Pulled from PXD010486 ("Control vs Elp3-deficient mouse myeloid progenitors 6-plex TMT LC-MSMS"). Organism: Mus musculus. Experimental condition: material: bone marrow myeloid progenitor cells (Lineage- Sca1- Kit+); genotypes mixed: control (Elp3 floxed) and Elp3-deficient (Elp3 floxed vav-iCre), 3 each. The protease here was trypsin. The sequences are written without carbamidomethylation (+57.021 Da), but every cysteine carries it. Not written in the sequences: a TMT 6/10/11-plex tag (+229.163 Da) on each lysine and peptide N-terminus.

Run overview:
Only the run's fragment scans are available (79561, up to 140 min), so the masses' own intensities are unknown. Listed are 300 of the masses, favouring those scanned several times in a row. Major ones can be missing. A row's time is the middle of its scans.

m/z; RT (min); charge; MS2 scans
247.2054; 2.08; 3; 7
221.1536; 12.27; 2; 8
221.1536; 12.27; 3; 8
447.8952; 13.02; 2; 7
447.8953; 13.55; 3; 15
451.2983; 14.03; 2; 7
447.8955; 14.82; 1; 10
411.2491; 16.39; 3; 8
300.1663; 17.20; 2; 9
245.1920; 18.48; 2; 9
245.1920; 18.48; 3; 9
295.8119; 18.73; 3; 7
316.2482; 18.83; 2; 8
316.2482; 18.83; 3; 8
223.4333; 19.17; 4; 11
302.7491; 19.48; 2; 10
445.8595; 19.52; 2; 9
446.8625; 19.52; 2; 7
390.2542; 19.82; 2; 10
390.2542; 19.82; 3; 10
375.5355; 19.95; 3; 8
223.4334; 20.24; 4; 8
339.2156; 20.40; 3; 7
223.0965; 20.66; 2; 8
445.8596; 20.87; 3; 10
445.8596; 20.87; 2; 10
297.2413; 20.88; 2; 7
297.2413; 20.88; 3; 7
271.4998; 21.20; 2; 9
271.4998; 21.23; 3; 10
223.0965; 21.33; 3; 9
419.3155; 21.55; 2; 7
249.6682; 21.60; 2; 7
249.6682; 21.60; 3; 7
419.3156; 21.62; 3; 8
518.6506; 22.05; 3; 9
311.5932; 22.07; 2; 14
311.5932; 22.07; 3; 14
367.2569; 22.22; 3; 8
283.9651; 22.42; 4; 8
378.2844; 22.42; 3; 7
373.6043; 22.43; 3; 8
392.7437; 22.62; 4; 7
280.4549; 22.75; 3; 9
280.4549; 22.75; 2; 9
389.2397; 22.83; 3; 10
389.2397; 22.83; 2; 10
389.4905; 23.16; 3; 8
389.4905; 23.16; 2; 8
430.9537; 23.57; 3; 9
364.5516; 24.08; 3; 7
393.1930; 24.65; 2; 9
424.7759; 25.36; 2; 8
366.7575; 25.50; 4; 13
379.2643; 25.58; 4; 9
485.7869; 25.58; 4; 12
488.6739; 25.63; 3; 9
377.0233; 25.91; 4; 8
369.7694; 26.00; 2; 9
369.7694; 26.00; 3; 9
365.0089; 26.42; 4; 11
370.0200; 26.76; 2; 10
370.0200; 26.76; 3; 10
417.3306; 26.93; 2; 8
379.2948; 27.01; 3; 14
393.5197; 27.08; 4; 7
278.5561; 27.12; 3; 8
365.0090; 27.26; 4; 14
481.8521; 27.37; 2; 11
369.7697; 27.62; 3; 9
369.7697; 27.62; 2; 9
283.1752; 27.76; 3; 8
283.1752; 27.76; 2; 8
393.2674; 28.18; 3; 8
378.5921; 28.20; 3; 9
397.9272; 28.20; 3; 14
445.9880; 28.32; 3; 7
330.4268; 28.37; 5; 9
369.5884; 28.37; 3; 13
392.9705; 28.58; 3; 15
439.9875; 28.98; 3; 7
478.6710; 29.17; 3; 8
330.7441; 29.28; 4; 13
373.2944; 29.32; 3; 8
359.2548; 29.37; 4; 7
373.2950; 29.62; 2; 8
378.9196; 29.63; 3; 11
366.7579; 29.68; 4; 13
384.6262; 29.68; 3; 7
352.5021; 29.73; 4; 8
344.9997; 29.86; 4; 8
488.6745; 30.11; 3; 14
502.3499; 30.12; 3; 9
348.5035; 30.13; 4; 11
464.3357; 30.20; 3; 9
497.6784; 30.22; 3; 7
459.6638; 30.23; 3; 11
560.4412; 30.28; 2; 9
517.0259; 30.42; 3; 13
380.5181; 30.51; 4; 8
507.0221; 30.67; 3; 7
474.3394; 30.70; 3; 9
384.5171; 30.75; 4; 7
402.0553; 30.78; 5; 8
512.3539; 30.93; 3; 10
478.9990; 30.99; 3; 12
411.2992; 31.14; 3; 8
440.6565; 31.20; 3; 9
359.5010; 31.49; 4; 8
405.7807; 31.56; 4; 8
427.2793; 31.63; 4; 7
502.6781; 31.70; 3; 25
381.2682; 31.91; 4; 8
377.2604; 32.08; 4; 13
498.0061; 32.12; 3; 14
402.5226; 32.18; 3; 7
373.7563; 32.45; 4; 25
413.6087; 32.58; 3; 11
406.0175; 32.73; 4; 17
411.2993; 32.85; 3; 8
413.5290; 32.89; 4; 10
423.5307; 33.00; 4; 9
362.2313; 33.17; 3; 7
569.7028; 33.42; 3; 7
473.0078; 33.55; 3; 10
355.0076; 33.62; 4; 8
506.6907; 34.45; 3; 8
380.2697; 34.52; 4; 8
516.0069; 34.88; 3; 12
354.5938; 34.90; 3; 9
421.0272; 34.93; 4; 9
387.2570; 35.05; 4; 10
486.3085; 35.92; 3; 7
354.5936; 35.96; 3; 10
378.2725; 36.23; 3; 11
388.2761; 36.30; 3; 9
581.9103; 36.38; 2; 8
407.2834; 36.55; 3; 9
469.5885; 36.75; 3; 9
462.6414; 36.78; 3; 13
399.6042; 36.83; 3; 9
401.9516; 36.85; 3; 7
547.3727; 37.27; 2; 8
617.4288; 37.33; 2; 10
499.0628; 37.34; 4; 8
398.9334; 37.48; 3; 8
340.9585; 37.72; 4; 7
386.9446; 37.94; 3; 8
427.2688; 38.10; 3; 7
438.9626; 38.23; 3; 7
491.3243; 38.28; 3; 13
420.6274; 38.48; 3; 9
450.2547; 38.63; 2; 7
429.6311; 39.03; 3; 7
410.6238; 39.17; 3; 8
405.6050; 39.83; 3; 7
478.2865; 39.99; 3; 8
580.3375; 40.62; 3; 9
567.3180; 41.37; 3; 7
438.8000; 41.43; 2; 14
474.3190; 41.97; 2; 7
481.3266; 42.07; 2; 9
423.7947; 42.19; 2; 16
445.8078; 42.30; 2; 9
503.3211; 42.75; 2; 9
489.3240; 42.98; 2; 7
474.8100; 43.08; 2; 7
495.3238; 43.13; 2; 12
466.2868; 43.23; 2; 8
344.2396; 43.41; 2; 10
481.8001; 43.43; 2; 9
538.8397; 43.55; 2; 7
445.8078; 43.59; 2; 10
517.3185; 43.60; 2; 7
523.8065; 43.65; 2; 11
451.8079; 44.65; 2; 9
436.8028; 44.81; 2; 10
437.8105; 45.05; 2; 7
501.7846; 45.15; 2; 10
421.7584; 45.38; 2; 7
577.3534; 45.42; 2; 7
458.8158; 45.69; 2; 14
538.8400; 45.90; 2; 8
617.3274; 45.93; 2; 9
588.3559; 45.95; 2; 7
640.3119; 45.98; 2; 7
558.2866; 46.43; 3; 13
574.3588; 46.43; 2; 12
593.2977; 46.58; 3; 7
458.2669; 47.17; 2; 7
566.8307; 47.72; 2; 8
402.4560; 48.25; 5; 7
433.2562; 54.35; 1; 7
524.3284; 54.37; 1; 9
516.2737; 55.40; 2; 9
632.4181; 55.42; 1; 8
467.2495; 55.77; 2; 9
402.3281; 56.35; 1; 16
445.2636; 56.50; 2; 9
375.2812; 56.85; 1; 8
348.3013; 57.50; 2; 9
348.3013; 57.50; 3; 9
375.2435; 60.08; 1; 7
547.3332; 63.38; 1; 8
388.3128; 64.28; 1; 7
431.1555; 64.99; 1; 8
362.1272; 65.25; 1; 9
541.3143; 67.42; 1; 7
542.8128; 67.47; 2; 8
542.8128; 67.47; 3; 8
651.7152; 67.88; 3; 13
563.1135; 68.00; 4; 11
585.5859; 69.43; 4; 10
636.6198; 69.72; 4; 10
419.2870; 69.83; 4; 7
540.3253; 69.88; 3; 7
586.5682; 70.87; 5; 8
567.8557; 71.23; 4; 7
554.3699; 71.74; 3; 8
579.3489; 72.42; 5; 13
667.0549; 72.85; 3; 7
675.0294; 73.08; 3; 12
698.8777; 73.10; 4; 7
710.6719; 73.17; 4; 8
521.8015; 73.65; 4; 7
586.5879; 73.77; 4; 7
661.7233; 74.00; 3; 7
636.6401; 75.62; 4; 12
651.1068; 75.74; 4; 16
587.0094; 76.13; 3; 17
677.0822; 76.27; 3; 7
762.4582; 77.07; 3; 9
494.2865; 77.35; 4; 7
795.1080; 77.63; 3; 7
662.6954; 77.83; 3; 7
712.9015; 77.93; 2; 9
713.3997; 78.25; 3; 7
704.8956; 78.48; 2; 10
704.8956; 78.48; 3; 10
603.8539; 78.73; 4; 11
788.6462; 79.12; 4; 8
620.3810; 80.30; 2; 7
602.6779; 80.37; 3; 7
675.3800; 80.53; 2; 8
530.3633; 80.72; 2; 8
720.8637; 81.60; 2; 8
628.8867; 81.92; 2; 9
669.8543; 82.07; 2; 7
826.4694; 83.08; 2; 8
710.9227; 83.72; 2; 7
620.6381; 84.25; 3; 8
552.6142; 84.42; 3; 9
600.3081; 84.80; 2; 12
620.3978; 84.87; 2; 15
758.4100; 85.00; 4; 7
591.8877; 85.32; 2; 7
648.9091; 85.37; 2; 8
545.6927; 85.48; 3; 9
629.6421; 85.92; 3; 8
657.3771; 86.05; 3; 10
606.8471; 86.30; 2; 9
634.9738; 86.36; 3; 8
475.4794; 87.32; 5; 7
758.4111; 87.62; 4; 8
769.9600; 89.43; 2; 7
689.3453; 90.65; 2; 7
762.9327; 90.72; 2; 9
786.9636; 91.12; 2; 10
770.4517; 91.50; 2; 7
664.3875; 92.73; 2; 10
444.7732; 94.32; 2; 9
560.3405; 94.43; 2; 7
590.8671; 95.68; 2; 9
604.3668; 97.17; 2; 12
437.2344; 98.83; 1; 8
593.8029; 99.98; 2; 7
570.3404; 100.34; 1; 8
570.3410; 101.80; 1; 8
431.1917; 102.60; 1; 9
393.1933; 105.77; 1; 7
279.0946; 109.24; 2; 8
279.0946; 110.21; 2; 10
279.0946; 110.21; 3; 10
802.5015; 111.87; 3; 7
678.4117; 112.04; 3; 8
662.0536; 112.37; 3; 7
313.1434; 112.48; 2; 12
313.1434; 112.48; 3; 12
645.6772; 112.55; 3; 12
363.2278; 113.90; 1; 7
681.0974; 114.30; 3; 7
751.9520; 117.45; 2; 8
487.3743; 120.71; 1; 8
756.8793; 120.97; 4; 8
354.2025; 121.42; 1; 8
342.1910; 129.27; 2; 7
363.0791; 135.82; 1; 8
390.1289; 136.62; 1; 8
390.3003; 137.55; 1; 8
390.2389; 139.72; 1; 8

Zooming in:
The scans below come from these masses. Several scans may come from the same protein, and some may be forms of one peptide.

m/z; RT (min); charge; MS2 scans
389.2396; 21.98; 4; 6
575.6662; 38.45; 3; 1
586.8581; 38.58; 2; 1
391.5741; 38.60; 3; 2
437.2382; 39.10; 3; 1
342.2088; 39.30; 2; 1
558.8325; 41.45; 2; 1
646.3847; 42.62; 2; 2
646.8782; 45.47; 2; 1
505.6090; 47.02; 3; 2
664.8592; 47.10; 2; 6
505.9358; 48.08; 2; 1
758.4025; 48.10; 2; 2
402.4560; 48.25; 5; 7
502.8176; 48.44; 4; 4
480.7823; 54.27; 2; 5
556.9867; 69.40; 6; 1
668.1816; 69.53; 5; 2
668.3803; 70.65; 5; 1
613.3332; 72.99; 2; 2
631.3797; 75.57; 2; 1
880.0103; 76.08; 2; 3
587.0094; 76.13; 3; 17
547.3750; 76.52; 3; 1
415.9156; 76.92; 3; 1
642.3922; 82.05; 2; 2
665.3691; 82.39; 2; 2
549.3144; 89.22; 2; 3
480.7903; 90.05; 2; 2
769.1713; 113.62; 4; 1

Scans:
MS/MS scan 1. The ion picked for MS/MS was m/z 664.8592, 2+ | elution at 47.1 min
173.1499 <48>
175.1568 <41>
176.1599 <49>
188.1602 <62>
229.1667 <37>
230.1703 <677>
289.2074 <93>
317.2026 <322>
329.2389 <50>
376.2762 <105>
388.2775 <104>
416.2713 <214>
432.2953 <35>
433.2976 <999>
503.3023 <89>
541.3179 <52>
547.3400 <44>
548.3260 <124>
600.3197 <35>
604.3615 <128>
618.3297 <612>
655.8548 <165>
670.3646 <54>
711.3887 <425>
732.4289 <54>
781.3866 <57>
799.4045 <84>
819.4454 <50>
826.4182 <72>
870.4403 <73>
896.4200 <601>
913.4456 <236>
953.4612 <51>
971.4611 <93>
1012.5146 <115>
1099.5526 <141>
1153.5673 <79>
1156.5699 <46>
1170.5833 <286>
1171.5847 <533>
Assigned peaks: 230.1703 [intact tag]; 289.2074 [a1]; 317.2026 [b1]; 376.2762 [y1]; 388.2775 [a2]; 416.2713 [b2]; 433.2976 [y2]; 503.3023 [b3]; 548.3260 [y3]; 600.3197 [b4-H2O]; 618.3297 [b4]; 655.8548 [precursor-H2O^2]; 711.3887 [y4]; 781.3866 [b5]; 826.4182 [y5]; 896.4200 [b6]; 913.4456 [y6]; 1012.5146 [y7]
Ranking:
  SVSDYDGK, 0.99

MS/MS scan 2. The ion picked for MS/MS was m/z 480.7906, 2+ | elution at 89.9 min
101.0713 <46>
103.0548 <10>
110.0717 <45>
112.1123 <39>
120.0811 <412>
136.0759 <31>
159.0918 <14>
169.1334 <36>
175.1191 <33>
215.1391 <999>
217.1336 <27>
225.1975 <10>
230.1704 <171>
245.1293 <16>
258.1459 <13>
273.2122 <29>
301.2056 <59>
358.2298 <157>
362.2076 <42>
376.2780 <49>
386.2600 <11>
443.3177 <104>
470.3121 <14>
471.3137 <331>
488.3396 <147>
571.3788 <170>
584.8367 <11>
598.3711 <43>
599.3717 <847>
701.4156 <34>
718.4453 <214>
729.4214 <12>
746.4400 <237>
Assigned peaks: 101.0713 [Q immonium]; 120.0811 [F immonium]; 215.1391 [y2]; 217.1336 [int(FP-CO)]; 230.1704 [intact tag]; 245.1293 [int(FP)]; 273.2122 [a1]; 301.2056 [b1]; 358.2298 [b2]; 362.2076 [y3]; 443.3177 [a3]; 471.3137 [b3]; 571.3788 [a4]; 599.3717 [b4]; 718.4453 [a5]; 746.4400 [b5]
Ranking:
  AGLQFPV, 0.95

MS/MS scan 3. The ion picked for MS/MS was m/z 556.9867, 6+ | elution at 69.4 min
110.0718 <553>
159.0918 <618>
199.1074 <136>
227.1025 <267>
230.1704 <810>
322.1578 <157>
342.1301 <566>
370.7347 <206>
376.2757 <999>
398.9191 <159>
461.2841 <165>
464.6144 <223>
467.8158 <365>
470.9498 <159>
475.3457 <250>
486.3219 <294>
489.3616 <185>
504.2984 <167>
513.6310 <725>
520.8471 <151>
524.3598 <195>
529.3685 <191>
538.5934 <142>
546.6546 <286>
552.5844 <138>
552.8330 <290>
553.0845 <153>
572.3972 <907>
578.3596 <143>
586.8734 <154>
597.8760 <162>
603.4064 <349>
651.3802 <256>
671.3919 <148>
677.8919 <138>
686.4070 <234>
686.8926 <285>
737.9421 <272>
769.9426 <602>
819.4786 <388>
Assigned peaks: 110.0718 [H immonium]; 159.0918 [W immonium]; 199.1074 [int(PE-CO)]; 227.1025 [int(PE)]; 230.1704 [intact tag]; 342.1301 [int(PED)]; 376.2757 [y1]; 398.9191 [b6^3]; 467.8158 [b4^2]; 475.3457 [y2]; 486.3219 [int(KQ)]; 513.6310 [b9^3]; 520.8471 [y5-NH3^2]; 524.3598 [b5^2]; 546.6546 [b10^3]; 572.3972 [y3]; 578.3596 [y6-NH3^2]; 586.8734 [y6^2]; 597.8760 [b6^2]; 769.9426 [b9^2]; 819.4786 [b10^2]
Ranking:
  IKPHLM[+15.9949]SQEVPEDWDKQPVK, 0.99

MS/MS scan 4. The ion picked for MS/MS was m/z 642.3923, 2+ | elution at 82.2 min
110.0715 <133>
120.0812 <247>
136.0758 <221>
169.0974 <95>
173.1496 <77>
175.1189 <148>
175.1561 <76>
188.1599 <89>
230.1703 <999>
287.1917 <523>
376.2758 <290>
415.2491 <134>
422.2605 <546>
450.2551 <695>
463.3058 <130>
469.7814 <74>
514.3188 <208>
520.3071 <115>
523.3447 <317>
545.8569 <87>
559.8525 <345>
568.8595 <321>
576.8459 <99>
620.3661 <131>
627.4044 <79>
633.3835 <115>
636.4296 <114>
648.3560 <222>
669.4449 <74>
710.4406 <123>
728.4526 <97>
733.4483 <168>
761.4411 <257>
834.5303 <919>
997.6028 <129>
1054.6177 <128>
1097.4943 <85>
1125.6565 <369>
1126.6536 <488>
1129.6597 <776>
Assigned peaks: 120.0812 [F immonium]; 136.0758 [Y immonium]; 230.1703 [intact tag]; 287.1917 [b1]; 422.2605 [a2]; 450.2551 [b2]; 523.3447 [y2]; 559.8525 [b6^2]; 633.3835 [precursor-H2O^2]; 636.4296 [y3]; 648.3560 [b4]; 733.4483 [a5]; 761.4411 [b5]; 834.5303 [y5]
Ranking:
  GYPTIKF, 0.95

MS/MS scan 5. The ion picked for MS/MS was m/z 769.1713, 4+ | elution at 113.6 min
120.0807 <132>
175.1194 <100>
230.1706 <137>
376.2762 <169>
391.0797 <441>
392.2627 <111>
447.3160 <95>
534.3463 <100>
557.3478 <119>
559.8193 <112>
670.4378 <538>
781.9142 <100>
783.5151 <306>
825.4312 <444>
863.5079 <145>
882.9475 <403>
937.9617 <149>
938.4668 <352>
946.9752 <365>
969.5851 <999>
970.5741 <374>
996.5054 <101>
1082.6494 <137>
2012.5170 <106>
Assigned peaks: 175.1194 [y1]; 230.1706 [intact tag]; 557.3478 [b3]; 559.8193 [y7^2]; 670.4378 [b4]; 781.9142 [y11^2]; 783.5151 [b5]; 825.4312 [y12^2]; 882.9475 [y13^2]; 937.9617 [y14-H2O^2]; 938.4668 [y14-NH3^2]; 946.9752 [y14^2]; 969.5851 [b7]; 996.5054 [y15^2]; 1082.6494 [b8]
Ranking:
  VVELLADIVQN[+0.9840]SSLEDSQIEKER, 0.95

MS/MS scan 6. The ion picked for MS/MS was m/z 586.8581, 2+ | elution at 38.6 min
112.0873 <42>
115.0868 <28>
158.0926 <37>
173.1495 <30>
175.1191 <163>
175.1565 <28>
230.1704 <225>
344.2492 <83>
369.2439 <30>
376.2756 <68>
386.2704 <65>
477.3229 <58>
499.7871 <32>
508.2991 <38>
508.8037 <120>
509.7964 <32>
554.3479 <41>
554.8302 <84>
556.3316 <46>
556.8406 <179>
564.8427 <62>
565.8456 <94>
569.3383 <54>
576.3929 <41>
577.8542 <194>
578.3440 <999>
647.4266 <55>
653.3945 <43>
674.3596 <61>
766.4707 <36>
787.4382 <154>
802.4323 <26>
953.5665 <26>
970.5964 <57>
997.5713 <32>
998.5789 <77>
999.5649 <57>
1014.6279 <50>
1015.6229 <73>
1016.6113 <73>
Assigned peaks: 112.0873 [R-NH3 immonium]; 158.0926 [y1-NH3]; 175.1191 [y1]; 230.1704 [intact tag]; 386.2704 [b1]; 577.8542 [precursor-H2O^2]; 578.3440 [precursor-NH3^2]; 653.3945 [b5-NH3]; 674.3596 [y8]; 766.4707 [b6-NH3]; 787.4382 [y9]; 970.5964 [a9]; 998.5789 [b9]
Ranking:
  RLGGGLGGTR, 0.90

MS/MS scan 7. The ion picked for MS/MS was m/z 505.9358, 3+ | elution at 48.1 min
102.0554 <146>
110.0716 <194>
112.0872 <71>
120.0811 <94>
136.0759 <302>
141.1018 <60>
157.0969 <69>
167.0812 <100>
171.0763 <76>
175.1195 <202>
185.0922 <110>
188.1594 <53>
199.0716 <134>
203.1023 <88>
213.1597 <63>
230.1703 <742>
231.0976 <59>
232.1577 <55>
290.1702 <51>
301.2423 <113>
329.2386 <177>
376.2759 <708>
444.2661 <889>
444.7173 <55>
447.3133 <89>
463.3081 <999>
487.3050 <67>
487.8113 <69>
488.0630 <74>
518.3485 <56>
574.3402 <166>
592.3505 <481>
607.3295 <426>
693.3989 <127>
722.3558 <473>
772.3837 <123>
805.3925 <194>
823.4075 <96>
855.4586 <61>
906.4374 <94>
Assigned peaks: 102.0554 [E immonium]; 136.0759 [Y immonium]; 185.0922 [int(TT-H2O)]; 203.1023 [int(TT)]; 230.1703 [intact tag]; 231.0976 [int(TE)]; 232.1577 [y2^2]; 301.2423 [a1]; 329.2386 [b1]; 376.2759 [y1]; 444.2661 [b2]; 463.3081 [y2]; 574.3402 [y3-H2O]; 592.3505 [y3]; 607.3295 [b3]; 693.3989 [y4]; 722.3558 [b4]; 805.3925 [b5-H2O]; 823.4075 [b5]; 906.4374 [b6-H2O]
Ranking:
  VN[+0.9840]YDTTESK, 0.99

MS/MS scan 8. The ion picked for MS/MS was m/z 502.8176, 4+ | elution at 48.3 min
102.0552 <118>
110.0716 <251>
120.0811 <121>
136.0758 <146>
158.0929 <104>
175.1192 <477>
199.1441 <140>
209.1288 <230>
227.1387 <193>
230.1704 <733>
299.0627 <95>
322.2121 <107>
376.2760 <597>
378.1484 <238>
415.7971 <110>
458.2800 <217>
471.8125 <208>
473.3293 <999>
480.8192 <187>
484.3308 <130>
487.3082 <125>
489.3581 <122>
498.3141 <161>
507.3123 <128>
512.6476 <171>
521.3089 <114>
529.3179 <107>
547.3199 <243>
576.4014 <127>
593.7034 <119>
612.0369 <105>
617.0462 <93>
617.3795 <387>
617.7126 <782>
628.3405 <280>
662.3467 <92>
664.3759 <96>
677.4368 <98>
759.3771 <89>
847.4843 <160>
Assigned peaks: 102.0552 [E immonium]; 110.0716 [H immonium]; 230.1704 [intact tag]; 376.2760 [y1]; 415.7971 [y3^2]; 473.3293 [y2]; 484.3308 [y4^2]; 498.3141 [precursor-H2O^4]; 512.6476 [b7^3]; 521.3089 [b5^2]
Ranking:
  KTESHHKPK, 0.99

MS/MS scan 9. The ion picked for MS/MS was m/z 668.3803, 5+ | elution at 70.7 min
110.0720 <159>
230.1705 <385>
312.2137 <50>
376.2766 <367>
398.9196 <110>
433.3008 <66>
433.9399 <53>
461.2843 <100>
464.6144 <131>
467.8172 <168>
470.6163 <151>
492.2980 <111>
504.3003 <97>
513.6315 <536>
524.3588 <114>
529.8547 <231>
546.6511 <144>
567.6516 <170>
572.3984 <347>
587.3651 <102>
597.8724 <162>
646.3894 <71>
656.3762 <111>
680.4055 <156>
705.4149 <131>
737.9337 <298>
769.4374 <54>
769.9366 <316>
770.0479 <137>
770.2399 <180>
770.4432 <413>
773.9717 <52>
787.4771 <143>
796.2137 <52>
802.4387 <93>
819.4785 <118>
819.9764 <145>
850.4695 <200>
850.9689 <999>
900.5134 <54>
Relative to scan 3, the neutral mass is about 0.99 Da heavier. Shared peaks include scan 3's b6^2, b6^3, b9^2, b9^3, b10^2, b10^3, y1 and y3. Shifted by that mass, divided by the ion's charge: scan 3's y6^2 to 587.3651.
Assigned peaks: 110.0720 [H immonium]; 230.1705 [intact tag]; 312.2137 [b4^3]; 376.2766 [y1]; 398.9196 [b6^3]; 467.8172 [b4^2]; 470.6163 [b8^3]; 513.6315 [b9^3]; 524.3588 [b5^2]; 529.8547 [y5^2]; 546.6511 [b10^3]; 567.6516 [y10^3]; 572.3984 [y3]; 587.3651 [y6^2]; 597.8724 [b6^2]; 680.4055 [y7^2]; 705.4149 [b8^2]; 769.9366 [b9^2]; 770.4432 [b9^2 iso1]; 802.4387 [y9^2]; 819.4785 [b10^2]; 819.9764 [b10^2 iso1]; 850.9689 [y10^2]; 900.5134 [y11^2]
Ranking:
  IKPHLM[+15.9949]SQEVPEDWDKQ[+0.9840]PVK, 0.98

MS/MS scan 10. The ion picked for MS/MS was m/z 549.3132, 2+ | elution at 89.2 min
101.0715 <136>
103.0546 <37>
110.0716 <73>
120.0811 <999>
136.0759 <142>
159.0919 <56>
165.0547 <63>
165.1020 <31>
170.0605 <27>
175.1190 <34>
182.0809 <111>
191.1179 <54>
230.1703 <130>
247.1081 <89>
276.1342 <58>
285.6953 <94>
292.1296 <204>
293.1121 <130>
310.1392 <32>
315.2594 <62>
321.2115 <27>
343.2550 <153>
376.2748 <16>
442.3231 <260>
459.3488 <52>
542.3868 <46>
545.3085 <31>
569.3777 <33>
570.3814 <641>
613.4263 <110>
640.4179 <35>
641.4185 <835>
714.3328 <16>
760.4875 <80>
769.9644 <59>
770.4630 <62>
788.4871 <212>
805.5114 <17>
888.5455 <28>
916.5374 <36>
Assigned peaks: 101.0715 [Q immonium]; 120.0811 [F immonium]; 136.0759 [Y immonium]; 182.0809 [y1]; 230.1703 [intact tag]; 276.1342 [int(FQ)]; 292.1296 [y2-H2O]; 293.1121 [y2-NH3]; 310.1392 [y2]; 315.2594 [a1]; 343.2550 [b1]; 442.3231 [b2]; 542.3868 [a3]; 570.3814 [b3]; 613.4263 [a4]; 641.4185 [b4]; 760.4875 [a5]; 788.4871 [b5]; 888.5455 [a6]; 916.5374 [b6]
Ranking:
  LVQAFQY, 0.99

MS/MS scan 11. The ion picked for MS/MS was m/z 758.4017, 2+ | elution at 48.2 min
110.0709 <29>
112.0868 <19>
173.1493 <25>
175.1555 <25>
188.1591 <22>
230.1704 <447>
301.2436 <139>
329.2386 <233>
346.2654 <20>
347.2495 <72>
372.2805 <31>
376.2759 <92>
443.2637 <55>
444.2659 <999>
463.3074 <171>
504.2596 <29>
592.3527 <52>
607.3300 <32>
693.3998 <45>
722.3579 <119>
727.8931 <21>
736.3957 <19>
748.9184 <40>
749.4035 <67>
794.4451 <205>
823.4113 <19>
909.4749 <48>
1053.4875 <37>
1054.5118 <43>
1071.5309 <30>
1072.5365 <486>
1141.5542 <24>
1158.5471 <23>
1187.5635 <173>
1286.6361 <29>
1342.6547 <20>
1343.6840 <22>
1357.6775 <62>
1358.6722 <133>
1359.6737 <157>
The same neutral mass as scan 7, in a different charge state and at about the same time. The peaks in common include scan 7's b2, b3, b4, b5, y1, y2, y3 and y4.
Assigned peaks: 230.1704 [intact tag]; 301.2436 [a1]; 329.2386 [b1]; 376.2759 [y1]; 444.2659 [b2]; 463.3074 [y2]; 592.3527 [y3]; 607.3300 [b3]; 693.3998 [y4]; 722.3579 [b4]; 749.4035 [precursor-H2O^2]; 794.4451 [y5]; 823.4113 [b5]; 909.4749 [y6]; 1053.4875 [b7]; 1072.5365 [y7]; 1187.5635 [y8]
Ranking:
  VN[+0.9840]YDTTESK, 0.99

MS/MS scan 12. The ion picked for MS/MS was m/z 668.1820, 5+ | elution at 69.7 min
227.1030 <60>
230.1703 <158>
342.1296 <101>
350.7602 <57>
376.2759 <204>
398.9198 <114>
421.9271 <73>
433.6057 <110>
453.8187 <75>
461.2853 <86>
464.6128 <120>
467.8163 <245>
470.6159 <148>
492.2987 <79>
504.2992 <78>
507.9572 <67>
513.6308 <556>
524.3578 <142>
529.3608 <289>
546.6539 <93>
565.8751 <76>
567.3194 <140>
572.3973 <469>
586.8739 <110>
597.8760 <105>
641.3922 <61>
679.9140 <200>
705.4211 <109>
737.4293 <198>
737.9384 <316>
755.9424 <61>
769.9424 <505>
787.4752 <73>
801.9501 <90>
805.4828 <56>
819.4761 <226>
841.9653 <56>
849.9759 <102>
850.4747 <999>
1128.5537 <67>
The same neutral mass as scan 3, in a different charge state and at about the same time. Shared peaks include that scan's b6^3, b9^2, b9^3, b10^2, b10^3, y1, y3 and y6^2.
Assigned peaks: 227.1030 [int(PE)]; 230.1703 [intact tag]; 342.1296 [int(PED)]; 350.7602 [b2^2]; 376.2759 [y1]; 398.9198 [b6^3]; 467.8163 [b4^2]; 470.6159 [b8^3]; 513.6308 [b9^3]; 524.3578 [b5^2]; 529.3608 [y5^2]; 546.6539 [b10^3]; 567.3194 [y10^3]; 572.3973 [y3]; 586.8739 [y6^2]; 597.8760 [b6^2]; 641.3922 [b7^2]; 679.9140 [y7^2]; 705.4211 [b8^2]; 737.4293 [y8^2]; 769.9424 [b9^2]; 801.9501 [y9^2]; 819.4761 [b10^2]; 841.9653 [y10-NH3^2]; 850.4747 [y10^2]
Ranking:
  IKPHLM[+15.9949]SQEVPEDWDKQPVK, 0.99

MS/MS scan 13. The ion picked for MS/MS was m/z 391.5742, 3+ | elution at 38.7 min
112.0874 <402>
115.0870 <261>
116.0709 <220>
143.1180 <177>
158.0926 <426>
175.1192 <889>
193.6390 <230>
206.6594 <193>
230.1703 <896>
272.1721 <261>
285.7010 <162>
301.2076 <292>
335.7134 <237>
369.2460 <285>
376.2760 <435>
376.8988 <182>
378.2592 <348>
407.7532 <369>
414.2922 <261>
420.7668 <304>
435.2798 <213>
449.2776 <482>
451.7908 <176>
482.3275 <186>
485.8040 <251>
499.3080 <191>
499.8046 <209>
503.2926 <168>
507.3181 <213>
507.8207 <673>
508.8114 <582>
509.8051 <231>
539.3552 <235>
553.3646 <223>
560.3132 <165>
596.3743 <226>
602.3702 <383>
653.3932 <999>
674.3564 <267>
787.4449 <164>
The same neutral mass as scan 6, at another charge and at about the same time. Shared peaks include that scan's y1, y8 and y9.
Assigned peaks: 112.0874 [R-NH3 immonium]; 158.0926 [y1-NH3]; 175.1192 [y1]; 193.6390 [b1^2]; 230.1703 [intact tag]; 335.7134 [b5^2]; 420.7668 [b7^2]; 449.2776 [b8^2]; 482.3275 [b2-NH3]; 499.8046 [b9^2]; 503.2926 [y5]; 539.3552 [b3-NH3]; 560.3132 [y6]; 596.3743 [b4-NH3]; 653.3932 [b5-NH3]; 674.3564 [y8]; 787.4449 [y9]
Ranking:
  RLGGGLGGTR, 0.99

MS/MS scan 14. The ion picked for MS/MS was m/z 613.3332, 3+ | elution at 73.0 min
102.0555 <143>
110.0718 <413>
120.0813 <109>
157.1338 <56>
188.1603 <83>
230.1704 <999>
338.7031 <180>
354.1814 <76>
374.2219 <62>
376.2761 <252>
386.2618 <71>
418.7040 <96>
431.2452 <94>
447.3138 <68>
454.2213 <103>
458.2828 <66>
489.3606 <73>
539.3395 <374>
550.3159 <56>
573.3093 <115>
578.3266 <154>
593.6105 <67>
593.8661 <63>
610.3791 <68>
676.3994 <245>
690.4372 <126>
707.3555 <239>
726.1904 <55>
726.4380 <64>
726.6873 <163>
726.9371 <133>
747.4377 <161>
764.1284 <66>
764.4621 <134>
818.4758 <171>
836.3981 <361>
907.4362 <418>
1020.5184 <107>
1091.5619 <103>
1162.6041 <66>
Assigned peaks: 102.0555 [E immonium]; 110.0718 [H immonium]; 120.0813 [F immonium]; 230.1704 [intact tag]; 338.7031 [y3^2]; 374.2219 [y4^2]; 431.2452 [b2]; 539.3395 [y2]; 550.3159 [a3]; 676.3994 [y3]; 707.3555 [b4]; 747.4377 [y4]; 818.4758 [y5]; 836.3981 [b5]; 907.4362 [b6]; 1020.5184 [b7]; 1091.5619 [b8]; 1162.6041 [b9]
Ranking:
  SNFEEALAAHKY, 0.99

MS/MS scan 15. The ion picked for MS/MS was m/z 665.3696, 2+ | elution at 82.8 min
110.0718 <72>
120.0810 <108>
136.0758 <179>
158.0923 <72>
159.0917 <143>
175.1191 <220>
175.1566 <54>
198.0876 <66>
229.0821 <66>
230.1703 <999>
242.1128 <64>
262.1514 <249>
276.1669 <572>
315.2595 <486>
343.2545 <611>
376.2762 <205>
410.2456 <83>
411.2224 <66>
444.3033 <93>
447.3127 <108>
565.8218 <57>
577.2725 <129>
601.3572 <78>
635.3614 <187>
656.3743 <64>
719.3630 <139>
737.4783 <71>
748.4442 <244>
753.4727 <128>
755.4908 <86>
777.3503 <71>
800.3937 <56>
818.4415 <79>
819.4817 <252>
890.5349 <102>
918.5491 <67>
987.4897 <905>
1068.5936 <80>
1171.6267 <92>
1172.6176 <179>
Assigned peaks: 158.0923 [y1-NH3]; 159.0917 [W immonium]; 175.1191 [y1]; 230.1703 [intact tag]; 262.1514 [y2]; 315.2595 [a1]; 343.2545 [b1]; 411.2224 [int(PLAE)]; 577.2725 [y4]; 753.4727 [b5]; 777.3503 [y6]; 987.4897 [y8]; 1068.5936 [b7]
Ranking:
  IPLAEWESR, 0.95

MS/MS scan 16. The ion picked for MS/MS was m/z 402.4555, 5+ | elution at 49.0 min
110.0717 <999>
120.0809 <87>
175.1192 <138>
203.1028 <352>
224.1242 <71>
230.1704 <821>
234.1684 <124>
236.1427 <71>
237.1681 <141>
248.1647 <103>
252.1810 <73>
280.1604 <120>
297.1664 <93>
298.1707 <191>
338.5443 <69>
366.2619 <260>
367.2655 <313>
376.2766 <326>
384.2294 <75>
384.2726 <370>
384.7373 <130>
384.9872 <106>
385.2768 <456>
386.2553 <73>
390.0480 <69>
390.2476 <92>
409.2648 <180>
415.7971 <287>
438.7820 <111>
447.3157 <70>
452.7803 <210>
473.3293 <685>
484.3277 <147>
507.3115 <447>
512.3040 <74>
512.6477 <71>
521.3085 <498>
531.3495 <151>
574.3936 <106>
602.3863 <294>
The same neutral mass as scan 8, in a different charge state. Recurring here: that scan's b5^2, b7^3, y1, y2, y3^2 and y4^2.
Assigned peaks: 110.0717 [H immonium]; 230.1704 [intact tag]; 237.1681 [y2^2]; 376.2766 [y1]; 409.2648 [b3^2]; 415.7971 [y3^2]; 452.7803 [b4^2]; 473.3293 [y2]; 484.3277 [y4^2]; 512.3040 [b5-H2O^2]; 512.6477 [b7^3]; 521.3085 [b5^2]
Ranking:
  KTESHHKPK, 0.99

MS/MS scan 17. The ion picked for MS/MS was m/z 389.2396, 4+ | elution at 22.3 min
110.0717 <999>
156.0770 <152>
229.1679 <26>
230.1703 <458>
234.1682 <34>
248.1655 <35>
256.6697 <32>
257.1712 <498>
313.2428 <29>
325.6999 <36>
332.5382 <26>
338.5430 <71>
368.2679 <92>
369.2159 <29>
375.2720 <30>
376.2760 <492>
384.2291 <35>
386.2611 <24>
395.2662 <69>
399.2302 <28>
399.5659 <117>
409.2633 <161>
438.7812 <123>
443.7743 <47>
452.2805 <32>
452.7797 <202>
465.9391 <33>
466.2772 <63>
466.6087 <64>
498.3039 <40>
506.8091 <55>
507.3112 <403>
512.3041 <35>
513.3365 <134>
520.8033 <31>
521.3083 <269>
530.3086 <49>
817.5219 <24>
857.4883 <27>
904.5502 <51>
Against scan 16, the neutral mass is about 454.31 Da lighter. Recurring here: scan 16's b3^2, b4^2, b5^2 and y1. Shifted by that mass, divided by the ion's charge: that scan's y4^2 to 257.1712 (y2^2 here).
Assigned peaks: 110.0717 [H immonium]; 230.1703 [intact tag]; 257.1712 [y2^2]; 325.6999 [y3^2]; 369.2159 [y4^2]; 376.2760 [y1]; 409.2633 [b3^2]; 443.7743 [b4-H2O^2]; 452.7797 [b4^2]; 512.3041 [b5-H2O^2]; 513.3365 [y2]; 521.3083 [b5^2]; 817.5219 [b3]; 904.5502 [b4]
Ranking:
  KTESHHK, 0.95

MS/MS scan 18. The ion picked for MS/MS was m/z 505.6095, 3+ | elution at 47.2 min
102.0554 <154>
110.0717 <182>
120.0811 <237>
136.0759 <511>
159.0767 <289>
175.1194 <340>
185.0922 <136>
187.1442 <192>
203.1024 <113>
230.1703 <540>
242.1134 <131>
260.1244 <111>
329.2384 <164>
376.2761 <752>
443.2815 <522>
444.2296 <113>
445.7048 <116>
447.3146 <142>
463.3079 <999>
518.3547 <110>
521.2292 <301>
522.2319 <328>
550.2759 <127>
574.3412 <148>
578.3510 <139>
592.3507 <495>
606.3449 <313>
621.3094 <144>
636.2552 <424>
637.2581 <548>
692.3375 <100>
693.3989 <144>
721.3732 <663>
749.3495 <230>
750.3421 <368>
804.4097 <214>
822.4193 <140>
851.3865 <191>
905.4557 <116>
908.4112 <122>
Against scan 7, the neutral mass is about 0.98 Da lighter. The peaks in common include that scan's b1, y1, y2, y3 and y4. Moved by the same mass: that scan's b2 to 443.2815, b3 to 606.3449, b4 to 721.3732, b5 to 822.4193.
Assigned peaks: 102.0554 [E immonium]; 136.0759 [Y immonium]; 185.0922 [int(TT-H2O)]; 203.1024 [int(TT)]; 230.1703 [intact tag]; 329.2384 [b1]; 376.2761 [y1]; 443.2815 [b2]; 463.3079 [y2]; 574.3412 [y3-H2O]; 578.3510 [a3]; 592.3507 [y3]; 606.3449 [b3]; 693.3989 [y4]; 721.3732 [b4]; 804.4097 [b5-H2O]; 822.4193 [b5]; 905.4557 [b6-H2O]
Ranking:
  VNYDTTESK, 0.99

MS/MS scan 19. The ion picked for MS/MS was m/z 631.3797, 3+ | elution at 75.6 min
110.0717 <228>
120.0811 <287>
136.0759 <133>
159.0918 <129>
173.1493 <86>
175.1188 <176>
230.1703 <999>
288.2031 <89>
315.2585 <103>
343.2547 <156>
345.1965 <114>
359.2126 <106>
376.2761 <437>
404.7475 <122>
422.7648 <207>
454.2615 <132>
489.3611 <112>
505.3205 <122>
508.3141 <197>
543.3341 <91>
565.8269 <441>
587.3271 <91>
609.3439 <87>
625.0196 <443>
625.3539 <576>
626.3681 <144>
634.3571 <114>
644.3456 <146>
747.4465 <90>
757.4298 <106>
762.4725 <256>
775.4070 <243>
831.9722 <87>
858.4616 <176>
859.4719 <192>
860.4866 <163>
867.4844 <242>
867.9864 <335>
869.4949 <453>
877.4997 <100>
Assigned peaks: 159.0918 [W immonium]; 230.1703 [intact tag]; 359.2126 [b1]; 376.2761 [y1]; 489.3611 [y2]; 508.3141 [b5^2]; 543.3341 [b3]; 565.8269 [b6^2]; 609.3439 [b7^2]; 762.4725 [y4]; 877.4997 [y5]
Ranking:
  EALKDDSWLK, 0.90

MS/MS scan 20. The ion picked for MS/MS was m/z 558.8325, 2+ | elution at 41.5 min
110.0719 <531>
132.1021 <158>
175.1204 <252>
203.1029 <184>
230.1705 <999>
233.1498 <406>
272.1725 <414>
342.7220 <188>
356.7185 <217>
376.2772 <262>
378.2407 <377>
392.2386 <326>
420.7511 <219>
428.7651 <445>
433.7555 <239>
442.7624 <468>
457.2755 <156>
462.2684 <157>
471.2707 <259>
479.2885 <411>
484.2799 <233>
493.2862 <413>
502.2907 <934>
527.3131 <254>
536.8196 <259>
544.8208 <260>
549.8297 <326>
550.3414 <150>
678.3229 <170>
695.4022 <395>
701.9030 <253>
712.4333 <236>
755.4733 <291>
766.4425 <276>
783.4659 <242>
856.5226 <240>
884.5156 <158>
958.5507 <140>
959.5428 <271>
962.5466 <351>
Assigned peaks: 132.1021 [y1]; 230.1705 [intact tag]; 233.1498 [y2]; 356.7185 [b5^2]; 392.2386 [b6^2]; 433.7555 [b7-H2O^2]; 442.7624 [b7^2]; 484.2799 [b8-H2O^2]; 493.2862 [b8^2]; 527.3131 [b3-NH3]; 549.8297 [precursor-H2O^2]; 695.4022 [b5-NH3]; 712.4333 [b5]; 755.4733 [a6]; 766.4425 [b6-NH3]; 783.4659 [b6]; 856.5226 [a7]; 884.5156 [b7]
Ranking:
  RTGPAATTL, 0.95

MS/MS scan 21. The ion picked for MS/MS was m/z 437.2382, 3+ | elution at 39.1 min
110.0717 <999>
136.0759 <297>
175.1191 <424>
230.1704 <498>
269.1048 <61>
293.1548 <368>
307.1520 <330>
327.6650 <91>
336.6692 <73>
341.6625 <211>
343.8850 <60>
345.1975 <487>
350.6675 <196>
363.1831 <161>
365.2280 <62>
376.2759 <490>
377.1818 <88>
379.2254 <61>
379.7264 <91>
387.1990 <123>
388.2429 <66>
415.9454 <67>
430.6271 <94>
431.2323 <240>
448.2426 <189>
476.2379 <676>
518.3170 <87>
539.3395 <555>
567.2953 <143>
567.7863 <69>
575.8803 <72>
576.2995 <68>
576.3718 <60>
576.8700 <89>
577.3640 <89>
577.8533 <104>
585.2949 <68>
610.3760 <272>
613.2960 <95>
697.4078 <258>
Assigned peaks: 110.0717 [H immonium]; 136.0759 [Y immonium]; 230.1704 [intact tag]; 269.1048 [int(MH)]; 307.1520 [b3^2]; 341.6625 [b4-H2O^2]; 345.1975 [b1]; 350.6675 [b4^2]; 376.2759 [y1]; 377.1818 [b5-H2O^2]; 431.2323 [precursor-H2O^3]; 448.2426 [a2]; 476.2379 [b2]; 539.3395 [y2]; 610.3760 [y3]; 613.2960 [b3]; 697.4078 [y4]
Ranking:
  DMHSAYK, 0.99

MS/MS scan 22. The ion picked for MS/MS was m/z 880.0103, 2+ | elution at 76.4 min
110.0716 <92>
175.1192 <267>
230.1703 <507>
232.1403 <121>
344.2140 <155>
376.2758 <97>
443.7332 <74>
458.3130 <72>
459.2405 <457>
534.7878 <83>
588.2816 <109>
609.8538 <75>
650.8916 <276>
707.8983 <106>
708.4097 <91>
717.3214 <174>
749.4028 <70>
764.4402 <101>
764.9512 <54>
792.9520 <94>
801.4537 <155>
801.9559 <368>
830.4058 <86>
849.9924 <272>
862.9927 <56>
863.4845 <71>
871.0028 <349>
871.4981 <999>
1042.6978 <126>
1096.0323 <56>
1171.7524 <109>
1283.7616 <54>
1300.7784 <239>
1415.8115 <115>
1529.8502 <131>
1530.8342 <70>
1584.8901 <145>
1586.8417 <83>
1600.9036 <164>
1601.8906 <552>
Assigned peaks: 175.1192 [y1]; 230.1703 [intact tag]; 232.1403 [y2]; 344.2140 [b1]; 458.3130 [y4]; 459.2405 [b2]; 588.2816 [b3]; 650.8916 [y9^2]; 707.8983 [b8^2]; 708.4097 [y10^2]; 717.3214 [b4]; 764.4402 [b9^2]; 792.9520 [b10^2]; 830.4058 [b5]; 871.0028 [precursor-H2O^2]; 871.4981 [precursor-NH3^2]; 1042.6978 [y7]; 1171.7524 [y8]; 1283.7616 [y9-NH3]; 1300.7784 [y9]; 1415.8115 [y10]; 1584.8901 [b10]
Ranking:
  NDEELNKLLGR, 0.99

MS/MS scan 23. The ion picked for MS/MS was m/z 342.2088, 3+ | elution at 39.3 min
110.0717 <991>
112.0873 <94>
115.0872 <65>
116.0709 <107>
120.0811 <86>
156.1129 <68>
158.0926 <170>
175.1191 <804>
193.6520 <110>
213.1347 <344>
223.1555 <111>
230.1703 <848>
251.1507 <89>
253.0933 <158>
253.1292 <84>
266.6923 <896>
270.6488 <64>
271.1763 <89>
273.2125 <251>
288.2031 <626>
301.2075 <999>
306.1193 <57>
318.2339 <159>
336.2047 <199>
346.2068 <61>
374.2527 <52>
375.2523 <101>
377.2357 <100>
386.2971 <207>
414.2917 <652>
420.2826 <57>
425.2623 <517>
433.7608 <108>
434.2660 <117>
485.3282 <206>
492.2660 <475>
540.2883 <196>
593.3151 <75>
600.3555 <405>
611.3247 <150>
Assigned peaks: 110.0717 [H immonium]; 112.0873 [R-NH3 immonium]; 158.0926 [y1-NH3]; 175.1191 [y1]; 213.1347 [y3^2]; 223.1555 [int(HI-CO)]; 230.1703 [intact tag]; 251.1507 [int(HI)]; 253.0933 [int(DH)]; 270.6488 [y4^2]; 271.1763 [y2-NH3]; 273.2125 [a1]; 288.2031 [y2]; 301.2075 [b1]; 336.2047 [precursor-H2O^3]; 386.2971 [a2]; 414.2917 [b2]; 425.2623 [y3]; 485.3282 [b3]; 540.2883 [y4]; 593.3151 [y5-H2O]; 600.3555 [b4]; 611.3247 [y5]
Ranking:
  AIADHIR, 0.99

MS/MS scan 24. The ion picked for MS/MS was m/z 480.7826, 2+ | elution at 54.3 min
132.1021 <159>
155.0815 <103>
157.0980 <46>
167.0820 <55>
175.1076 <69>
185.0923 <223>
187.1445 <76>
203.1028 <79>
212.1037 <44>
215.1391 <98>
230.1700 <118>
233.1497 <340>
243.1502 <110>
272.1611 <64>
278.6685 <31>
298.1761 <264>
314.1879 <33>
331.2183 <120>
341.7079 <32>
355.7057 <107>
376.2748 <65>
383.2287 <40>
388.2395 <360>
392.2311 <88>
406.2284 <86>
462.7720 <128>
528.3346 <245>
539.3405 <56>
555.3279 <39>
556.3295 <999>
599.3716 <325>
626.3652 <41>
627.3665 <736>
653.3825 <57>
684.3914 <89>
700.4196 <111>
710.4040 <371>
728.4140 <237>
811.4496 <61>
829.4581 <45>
Compared with scan 20, this peptide measures about 156.10 Da lighter. Recurring here: scan 20's y1 and y2. Shifted by that mass: that scan's b5 to 556.3295 (b4 here), b6 to 627.3665 (b5 here), b7 to 728.4140 (b6 here).
Assigned peaks: 132.1021 [y1]; 155.0815 [int(GP)]; 175.1076 [int(TT-CO)]; 185.0923 [int(TT-H2O)]; 203.1028 [int(TT)]; 215.1391 [y2-H2O]; 230.1700 [intact tag]; 233.1497 [y2]; 331.2183 [b1]; 388.2395 [b2]; 528.3346 [a4]; 556.3295 [b4]; 599.3716 [a5]; 627.3665 [b5]; 700.4196 [a6]; 710.4040 [b6-H2O]; 728.4140 [b6]; 811.4496 [b7-H2O]; 829.4581 [b7]
Ranking:
  TGPAATTL, 0.99

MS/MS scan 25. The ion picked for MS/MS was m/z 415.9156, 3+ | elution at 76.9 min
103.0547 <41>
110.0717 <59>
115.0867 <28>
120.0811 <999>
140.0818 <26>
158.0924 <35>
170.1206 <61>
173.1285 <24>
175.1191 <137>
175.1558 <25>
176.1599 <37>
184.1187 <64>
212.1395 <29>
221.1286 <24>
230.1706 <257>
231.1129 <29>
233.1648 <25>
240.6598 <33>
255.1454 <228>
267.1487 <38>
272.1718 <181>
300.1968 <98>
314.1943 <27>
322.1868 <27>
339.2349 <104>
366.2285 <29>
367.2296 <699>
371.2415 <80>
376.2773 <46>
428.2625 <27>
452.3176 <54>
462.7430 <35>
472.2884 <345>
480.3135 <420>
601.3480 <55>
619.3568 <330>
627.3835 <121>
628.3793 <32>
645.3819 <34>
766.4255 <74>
Assigned peaks: 110.0717 [H immonium]; 120.0811 [F immonium]; 158.0924 [y1-NH3]; 175.1191 [y1]; 184.1187 [b1^2]; 230.1706 [intact tag]; 240.6598 [b2^2]; 255.1454 [y2-NH3]; 272.1718 [y2]; 314.1943 [b3^2]; 339.2349 [a1]; 367.2296 [b1]; 371.2415 [y3]; 452.3176 [a2]; 472.2884 [y4]; 480.3135 [b2]; 601.3480 [y5-H2O]; 619.3568 [y5]; 627.3835 [b3]; 766.4255 [y6]
Ranking:
  HLFFTVPR, 0.99

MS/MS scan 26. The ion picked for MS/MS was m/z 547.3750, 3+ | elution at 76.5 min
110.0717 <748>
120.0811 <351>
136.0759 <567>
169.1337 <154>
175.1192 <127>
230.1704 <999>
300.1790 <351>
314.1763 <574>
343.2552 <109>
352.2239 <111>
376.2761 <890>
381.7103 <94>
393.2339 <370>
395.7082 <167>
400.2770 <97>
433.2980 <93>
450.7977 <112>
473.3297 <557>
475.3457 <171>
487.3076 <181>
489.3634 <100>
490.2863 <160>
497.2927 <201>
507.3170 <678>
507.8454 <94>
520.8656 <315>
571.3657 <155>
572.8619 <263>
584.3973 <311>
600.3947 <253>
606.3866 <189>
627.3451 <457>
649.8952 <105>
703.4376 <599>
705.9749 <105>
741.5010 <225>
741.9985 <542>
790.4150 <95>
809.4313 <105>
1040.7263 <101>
Assigned peaks: 230.1704 [intact tag]; 376.2761 [y1]; 400.2770 [b2]; 473.3297 [y2]; 487.3076 [b3]; 520.8656 [y5^2]; 584.3973 [b7^2]; 600.3947 [b4]; 1040.7263 [y5]
Ranking:
  GLSLPIKPK, 0.98

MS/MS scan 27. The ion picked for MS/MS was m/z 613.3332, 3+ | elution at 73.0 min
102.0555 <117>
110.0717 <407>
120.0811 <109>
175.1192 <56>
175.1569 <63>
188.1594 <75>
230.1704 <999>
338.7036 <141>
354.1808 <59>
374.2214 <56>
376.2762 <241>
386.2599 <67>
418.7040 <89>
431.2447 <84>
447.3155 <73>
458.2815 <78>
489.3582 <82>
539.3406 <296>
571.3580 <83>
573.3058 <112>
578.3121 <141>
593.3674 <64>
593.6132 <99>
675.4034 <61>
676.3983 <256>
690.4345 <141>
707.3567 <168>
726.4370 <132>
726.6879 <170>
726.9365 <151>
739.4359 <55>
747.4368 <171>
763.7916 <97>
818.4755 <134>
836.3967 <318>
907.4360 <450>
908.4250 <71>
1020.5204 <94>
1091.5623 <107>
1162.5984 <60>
Same precursor as scan 14 and at about the same time. The peaks in common include scan 14's b8, b9, y2, y3, y3^2, y4, y4^2 and y5.
Assigned peaks: 102.0555 [E immonium]; 110.0717 [H immonium]; 120.0811 [F immonium]; 230.1704 [intact tag]; 338.7036 [y3^2]; 374.2214 [y4^2]; 431.2447 [b2]; 539.3406 [y2]; 578.3121 [b3]; 676.3983 [y3]; 707.3567 [b4]; 747.4368 [y4]; 818.4755 [y5]; 836.3967 [b5]; 907.4360 [b6]; 1020.5204 [b7]; 1091.5623 [b8]; 1162.5984 [b9]
Ranking:
  SNFEEALAAHKY, 0.99

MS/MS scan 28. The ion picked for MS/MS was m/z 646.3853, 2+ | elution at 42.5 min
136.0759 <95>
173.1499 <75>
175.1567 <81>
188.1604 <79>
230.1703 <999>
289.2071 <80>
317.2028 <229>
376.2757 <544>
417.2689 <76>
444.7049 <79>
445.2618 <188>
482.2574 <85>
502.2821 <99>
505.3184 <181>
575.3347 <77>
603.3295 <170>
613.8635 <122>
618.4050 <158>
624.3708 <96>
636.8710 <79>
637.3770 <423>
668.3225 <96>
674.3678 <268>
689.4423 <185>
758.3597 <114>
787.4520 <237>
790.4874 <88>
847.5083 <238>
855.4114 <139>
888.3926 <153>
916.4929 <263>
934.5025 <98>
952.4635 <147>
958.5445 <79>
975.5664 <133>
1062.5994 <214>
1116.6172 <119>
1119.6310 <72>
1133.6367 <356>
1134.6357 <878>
Assigned peaks: 230.1703 [intact tag]; 289.2071 [a1]; 317.2028 [b1]; 376.2757 [y1]; 417.2689 [a2]; 445.2618 [b2]; 502.2821 [b3]; 505.3184 [y2]; 575.3347 [a4]; 603.3295 [b4]; 618.4050 [y3]; 637.3770 [precursor-H2O^2]; 674.3678 [b5]; 689.4423 [y4]; 787.4520 [b6]; 790.4874 [y5]; 847.5083 [y6]; 916.4929 [b7]; 958.5445 [y7-NH3]; 975.5664 [y7]
Ranking:
  SQGTALEK, 0.99

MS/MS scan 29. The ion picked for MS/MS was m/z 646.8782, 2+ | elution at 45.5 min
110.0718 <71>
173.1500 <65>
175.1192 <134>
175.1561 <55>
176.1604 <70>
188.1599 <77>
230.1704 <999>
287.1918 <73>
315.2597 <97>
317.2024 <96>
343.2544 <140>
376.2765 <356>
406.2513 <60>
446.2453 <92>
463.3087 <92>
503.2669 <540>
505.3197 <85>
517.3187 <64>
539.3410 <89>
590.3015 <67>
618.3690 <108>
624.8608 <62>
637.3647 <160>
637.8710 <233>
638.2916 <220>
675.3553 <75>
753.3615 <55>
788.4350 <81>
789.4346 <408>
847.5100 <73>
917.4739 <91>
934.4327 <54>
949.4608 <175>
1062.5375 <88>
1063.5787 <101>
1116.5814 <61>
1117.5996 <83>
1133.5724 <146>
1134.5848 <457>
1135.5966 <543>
Against scan 28, the neutral mass is about 0.99 Da heavier. Recurring here: scan 28's b1, y1, y2 and y6. Shifted by that mass: scan 28's b2 to 446.2453, b3 to 503.2669, b5 to 675.3553, b6 to 788.4350, b7 to 917.4739.
Assigned peaks: 230.1704 [intact tag]; 317.2024 [b1]; 376.2765 [y1]; 446.2453 [b2]; 503.2669 [b3]; 505.3197 [y2]; 637.8710 [precursor-H2O^2]; 675.3553 [b5]; 788.4350 [b6]; 847.5100 [y6]; 917.4739 [b7]
Ranking:
  SQ[+0.9840]GTALEK, 0.99

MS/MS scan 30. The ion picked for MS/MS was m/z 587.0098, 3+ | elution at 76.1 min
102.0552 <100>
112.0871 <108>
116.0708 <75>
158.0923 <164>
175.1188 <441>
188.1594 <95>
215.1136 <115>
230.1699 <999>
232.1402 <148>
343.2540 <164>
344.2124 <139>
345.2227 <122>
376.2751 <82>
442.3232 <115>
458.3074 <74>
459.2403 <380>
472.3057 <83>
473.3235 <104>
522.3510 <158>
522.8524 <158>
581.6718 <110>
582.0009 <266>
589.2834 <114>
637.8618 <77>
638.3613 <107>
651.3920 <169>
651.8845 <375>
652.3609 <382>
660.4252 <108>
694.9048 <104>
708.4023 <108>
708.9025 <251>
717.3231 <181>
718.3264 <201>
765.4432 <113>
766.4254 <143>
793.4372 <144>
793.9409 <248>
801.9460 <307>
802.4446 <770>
The same neutral mass as scan 22, in a different charge state and at about the same time. Recurring here: that scan's b1, b2, b4, y1, y2, y4 and y10^2.
Assigned peaks: 102.0552 [E immonium]; 112.0871 [R-NH3 immonium]; 158.0923 [y1-NH3]; 175.1188 [y1]; 215.1136 [y2-NH3]; 230.1699 [intact tag]; 232.1402 [y2]; 344.2124 [b1]; 345.2227 [y3]; 458.3074 [y4]; 459.2403 [b2]; 708.4023 [y10^2]; 717.3231 [b4]
Ranking:
  NDEELNKLLGR, 0.99

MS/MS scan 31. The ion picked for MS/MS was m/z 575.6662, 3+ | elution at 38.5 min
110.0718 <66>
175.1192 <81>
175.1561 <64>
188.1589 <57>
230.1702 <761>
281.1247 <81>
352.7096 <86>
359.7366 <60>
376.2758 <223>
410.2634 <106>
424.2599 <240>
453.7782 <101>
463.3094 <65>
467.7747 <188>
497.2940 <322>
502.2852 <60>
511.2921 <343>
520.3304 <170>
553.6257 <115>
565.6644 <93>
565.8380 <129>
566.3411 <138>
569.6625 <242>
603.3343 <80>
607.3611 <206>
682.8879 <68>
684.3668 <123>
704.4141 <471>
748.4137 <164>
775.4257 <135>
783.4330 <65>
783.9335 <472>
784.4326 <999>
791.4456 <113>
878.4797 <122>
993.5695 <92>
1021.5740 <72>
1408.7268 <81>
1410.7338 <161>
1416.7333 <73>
Assigned peaks: 230.1702 [intact tag]; 352.7096 [y5^2]; 359.7366 [b2^2]; 376.2758 [y1]; 424.2599 [b3^2]; 463.3094 [y2]; 467.7747 [b4^2]; 502.2852 [b5-H2O^2]; 511.2921 [b5^2]; 520.3304 [y3]; 569.6625 [precursor-H2O^3]; 603.3343 [b7^2]; 607.3611 [y4]; 682.8879 [y9^2]; 704.4141 [y5]; 791.4456 [y6]; 878.4797 [y7]; 1021.5740 [b5]
Ranking:
  MKESSPSGSK, 0.99

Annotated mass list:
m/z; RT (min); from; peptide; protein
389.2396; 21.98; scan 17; KTESHHK; Hist1h2af (or a close relative)
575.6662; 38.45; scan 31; MKESSPSGSK; Chchd3
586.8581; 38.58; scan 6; RLGGGLGGTR; Snrnp70
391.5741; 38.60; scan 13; RLGGGLGGTR; Snrnp70
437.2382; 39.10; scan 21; DMHSAYK; Snrnp70
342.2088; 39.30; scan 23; AIADHIR; Mdh1
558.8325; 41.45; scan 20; RTGPAATTL; P4hb
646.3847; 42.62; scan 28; SQGTALEK; Mdh1
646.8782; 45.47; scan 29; SQ[+0.9840]GTALEK; Mdh1
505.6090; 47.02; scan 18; VNYDTTESK; Snrnp70
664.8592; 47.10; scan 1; SVSDYDGK; P4hb
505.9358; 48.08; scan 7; VN[+0.9840]YDTTESK; Snrnp70
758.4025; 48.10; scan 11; VN[+0.9840]YDTTESK; Snrnp70
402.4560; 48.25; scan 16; KTESHHKPK; Hist1h2af
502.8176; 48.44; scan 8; KTESHHKPK; Hist1h2af
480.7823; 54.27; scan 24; TGPAATTL; P4hb
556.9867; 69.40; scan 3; IKPHLM[+15.9949]SQEVPEDWDKQPVK; P4hb
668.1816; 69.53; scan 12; IKPHLM[+15.9949]SQEVPEDWDKQPVK; P4hb
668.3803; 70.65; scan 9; IKPHLM[+15.9949]SQEVPEDWDKQ[+0.9840]PVK; P4hb
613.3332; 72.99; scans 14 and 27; SNFEEALAAHKY; P4hb
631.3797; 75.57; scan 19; EALKDDSWLK; Mdh1
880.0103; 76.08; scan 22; NDEELNKLLGR; Hist1h2af (or a close relative)
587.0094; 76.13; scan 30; NDEELNKLLGR; Hist1h2af (or a close relative)
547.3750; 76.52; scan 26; GLSLPIKPK; Trrap
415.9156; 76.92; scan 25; HLFFTVPR; Trrap
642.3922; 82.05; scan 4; GYPTIKF; P4hb (or a close relative)
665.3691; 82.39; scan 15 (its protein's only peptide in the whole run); IPLAEWESR; Uqcrc1 (rests on one peptide)
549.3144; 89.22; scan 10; LVQAFQY; Prdx2 (or a close relative)
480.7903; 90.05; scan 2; AGLQFPV; Hist1h2af (or a close relative)
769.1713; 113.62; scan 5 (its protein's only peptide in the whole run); VVELLADIVQN[+0.9840]SSLEDSQIEKER; Uqcrc1 (rests on one peptide)

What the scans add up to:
- Scans 1, 3, 4, 9, 12, 14, 20, 24 and 27: 6 peptides of Protein disulfide-isomerase (P4hb, P09103). These scans cover residues 34-45, 100-106, 134-142, 266-273 and 353-372 of its 509 residues. 1 of the peptides could also come from a close relative.
- Scans 2, 8, 16, 17, 22 and 30: 4 peptides of Histone H2A type 1-F (Hist1h2af, Q8CGP5). These scans cover residues 22-28, 90-100 and 120-128 of its 130 residues. 3 of the peptides could also come from a close relative.
- Scans 5 and 15: 2 peptides of Cytochrome b-c1 complex subunit 1, mitochondrial (Uqcrc1, Q9CZ13). These scans cover residues 143-165 and 424-432 of its 480 residues.
- Scans 6, 7, 11, 13, 18 and 21: 3 peptides of U1 small nuclear ribonucleoprotein 70 kDa (Snrnp70, Q62376). These scans cover residues 110-118, 156-162 and 191-200 of its 448 residues.
- Scans 19, 23, 28 and 29: 3 peptides of Malate dehydrogenase, cytoplasmic (Mdh1, P14152). These scans cover residues 111-118, 211-220 and 249-255 of its 334 residues.
- Scans 25 and 26: 2 peptides of Transformation/transcription domain-associated protein (Trrap, Q80YV3). These scans cover residues 1417-1425 and 2272-2279 of its 2565 residues.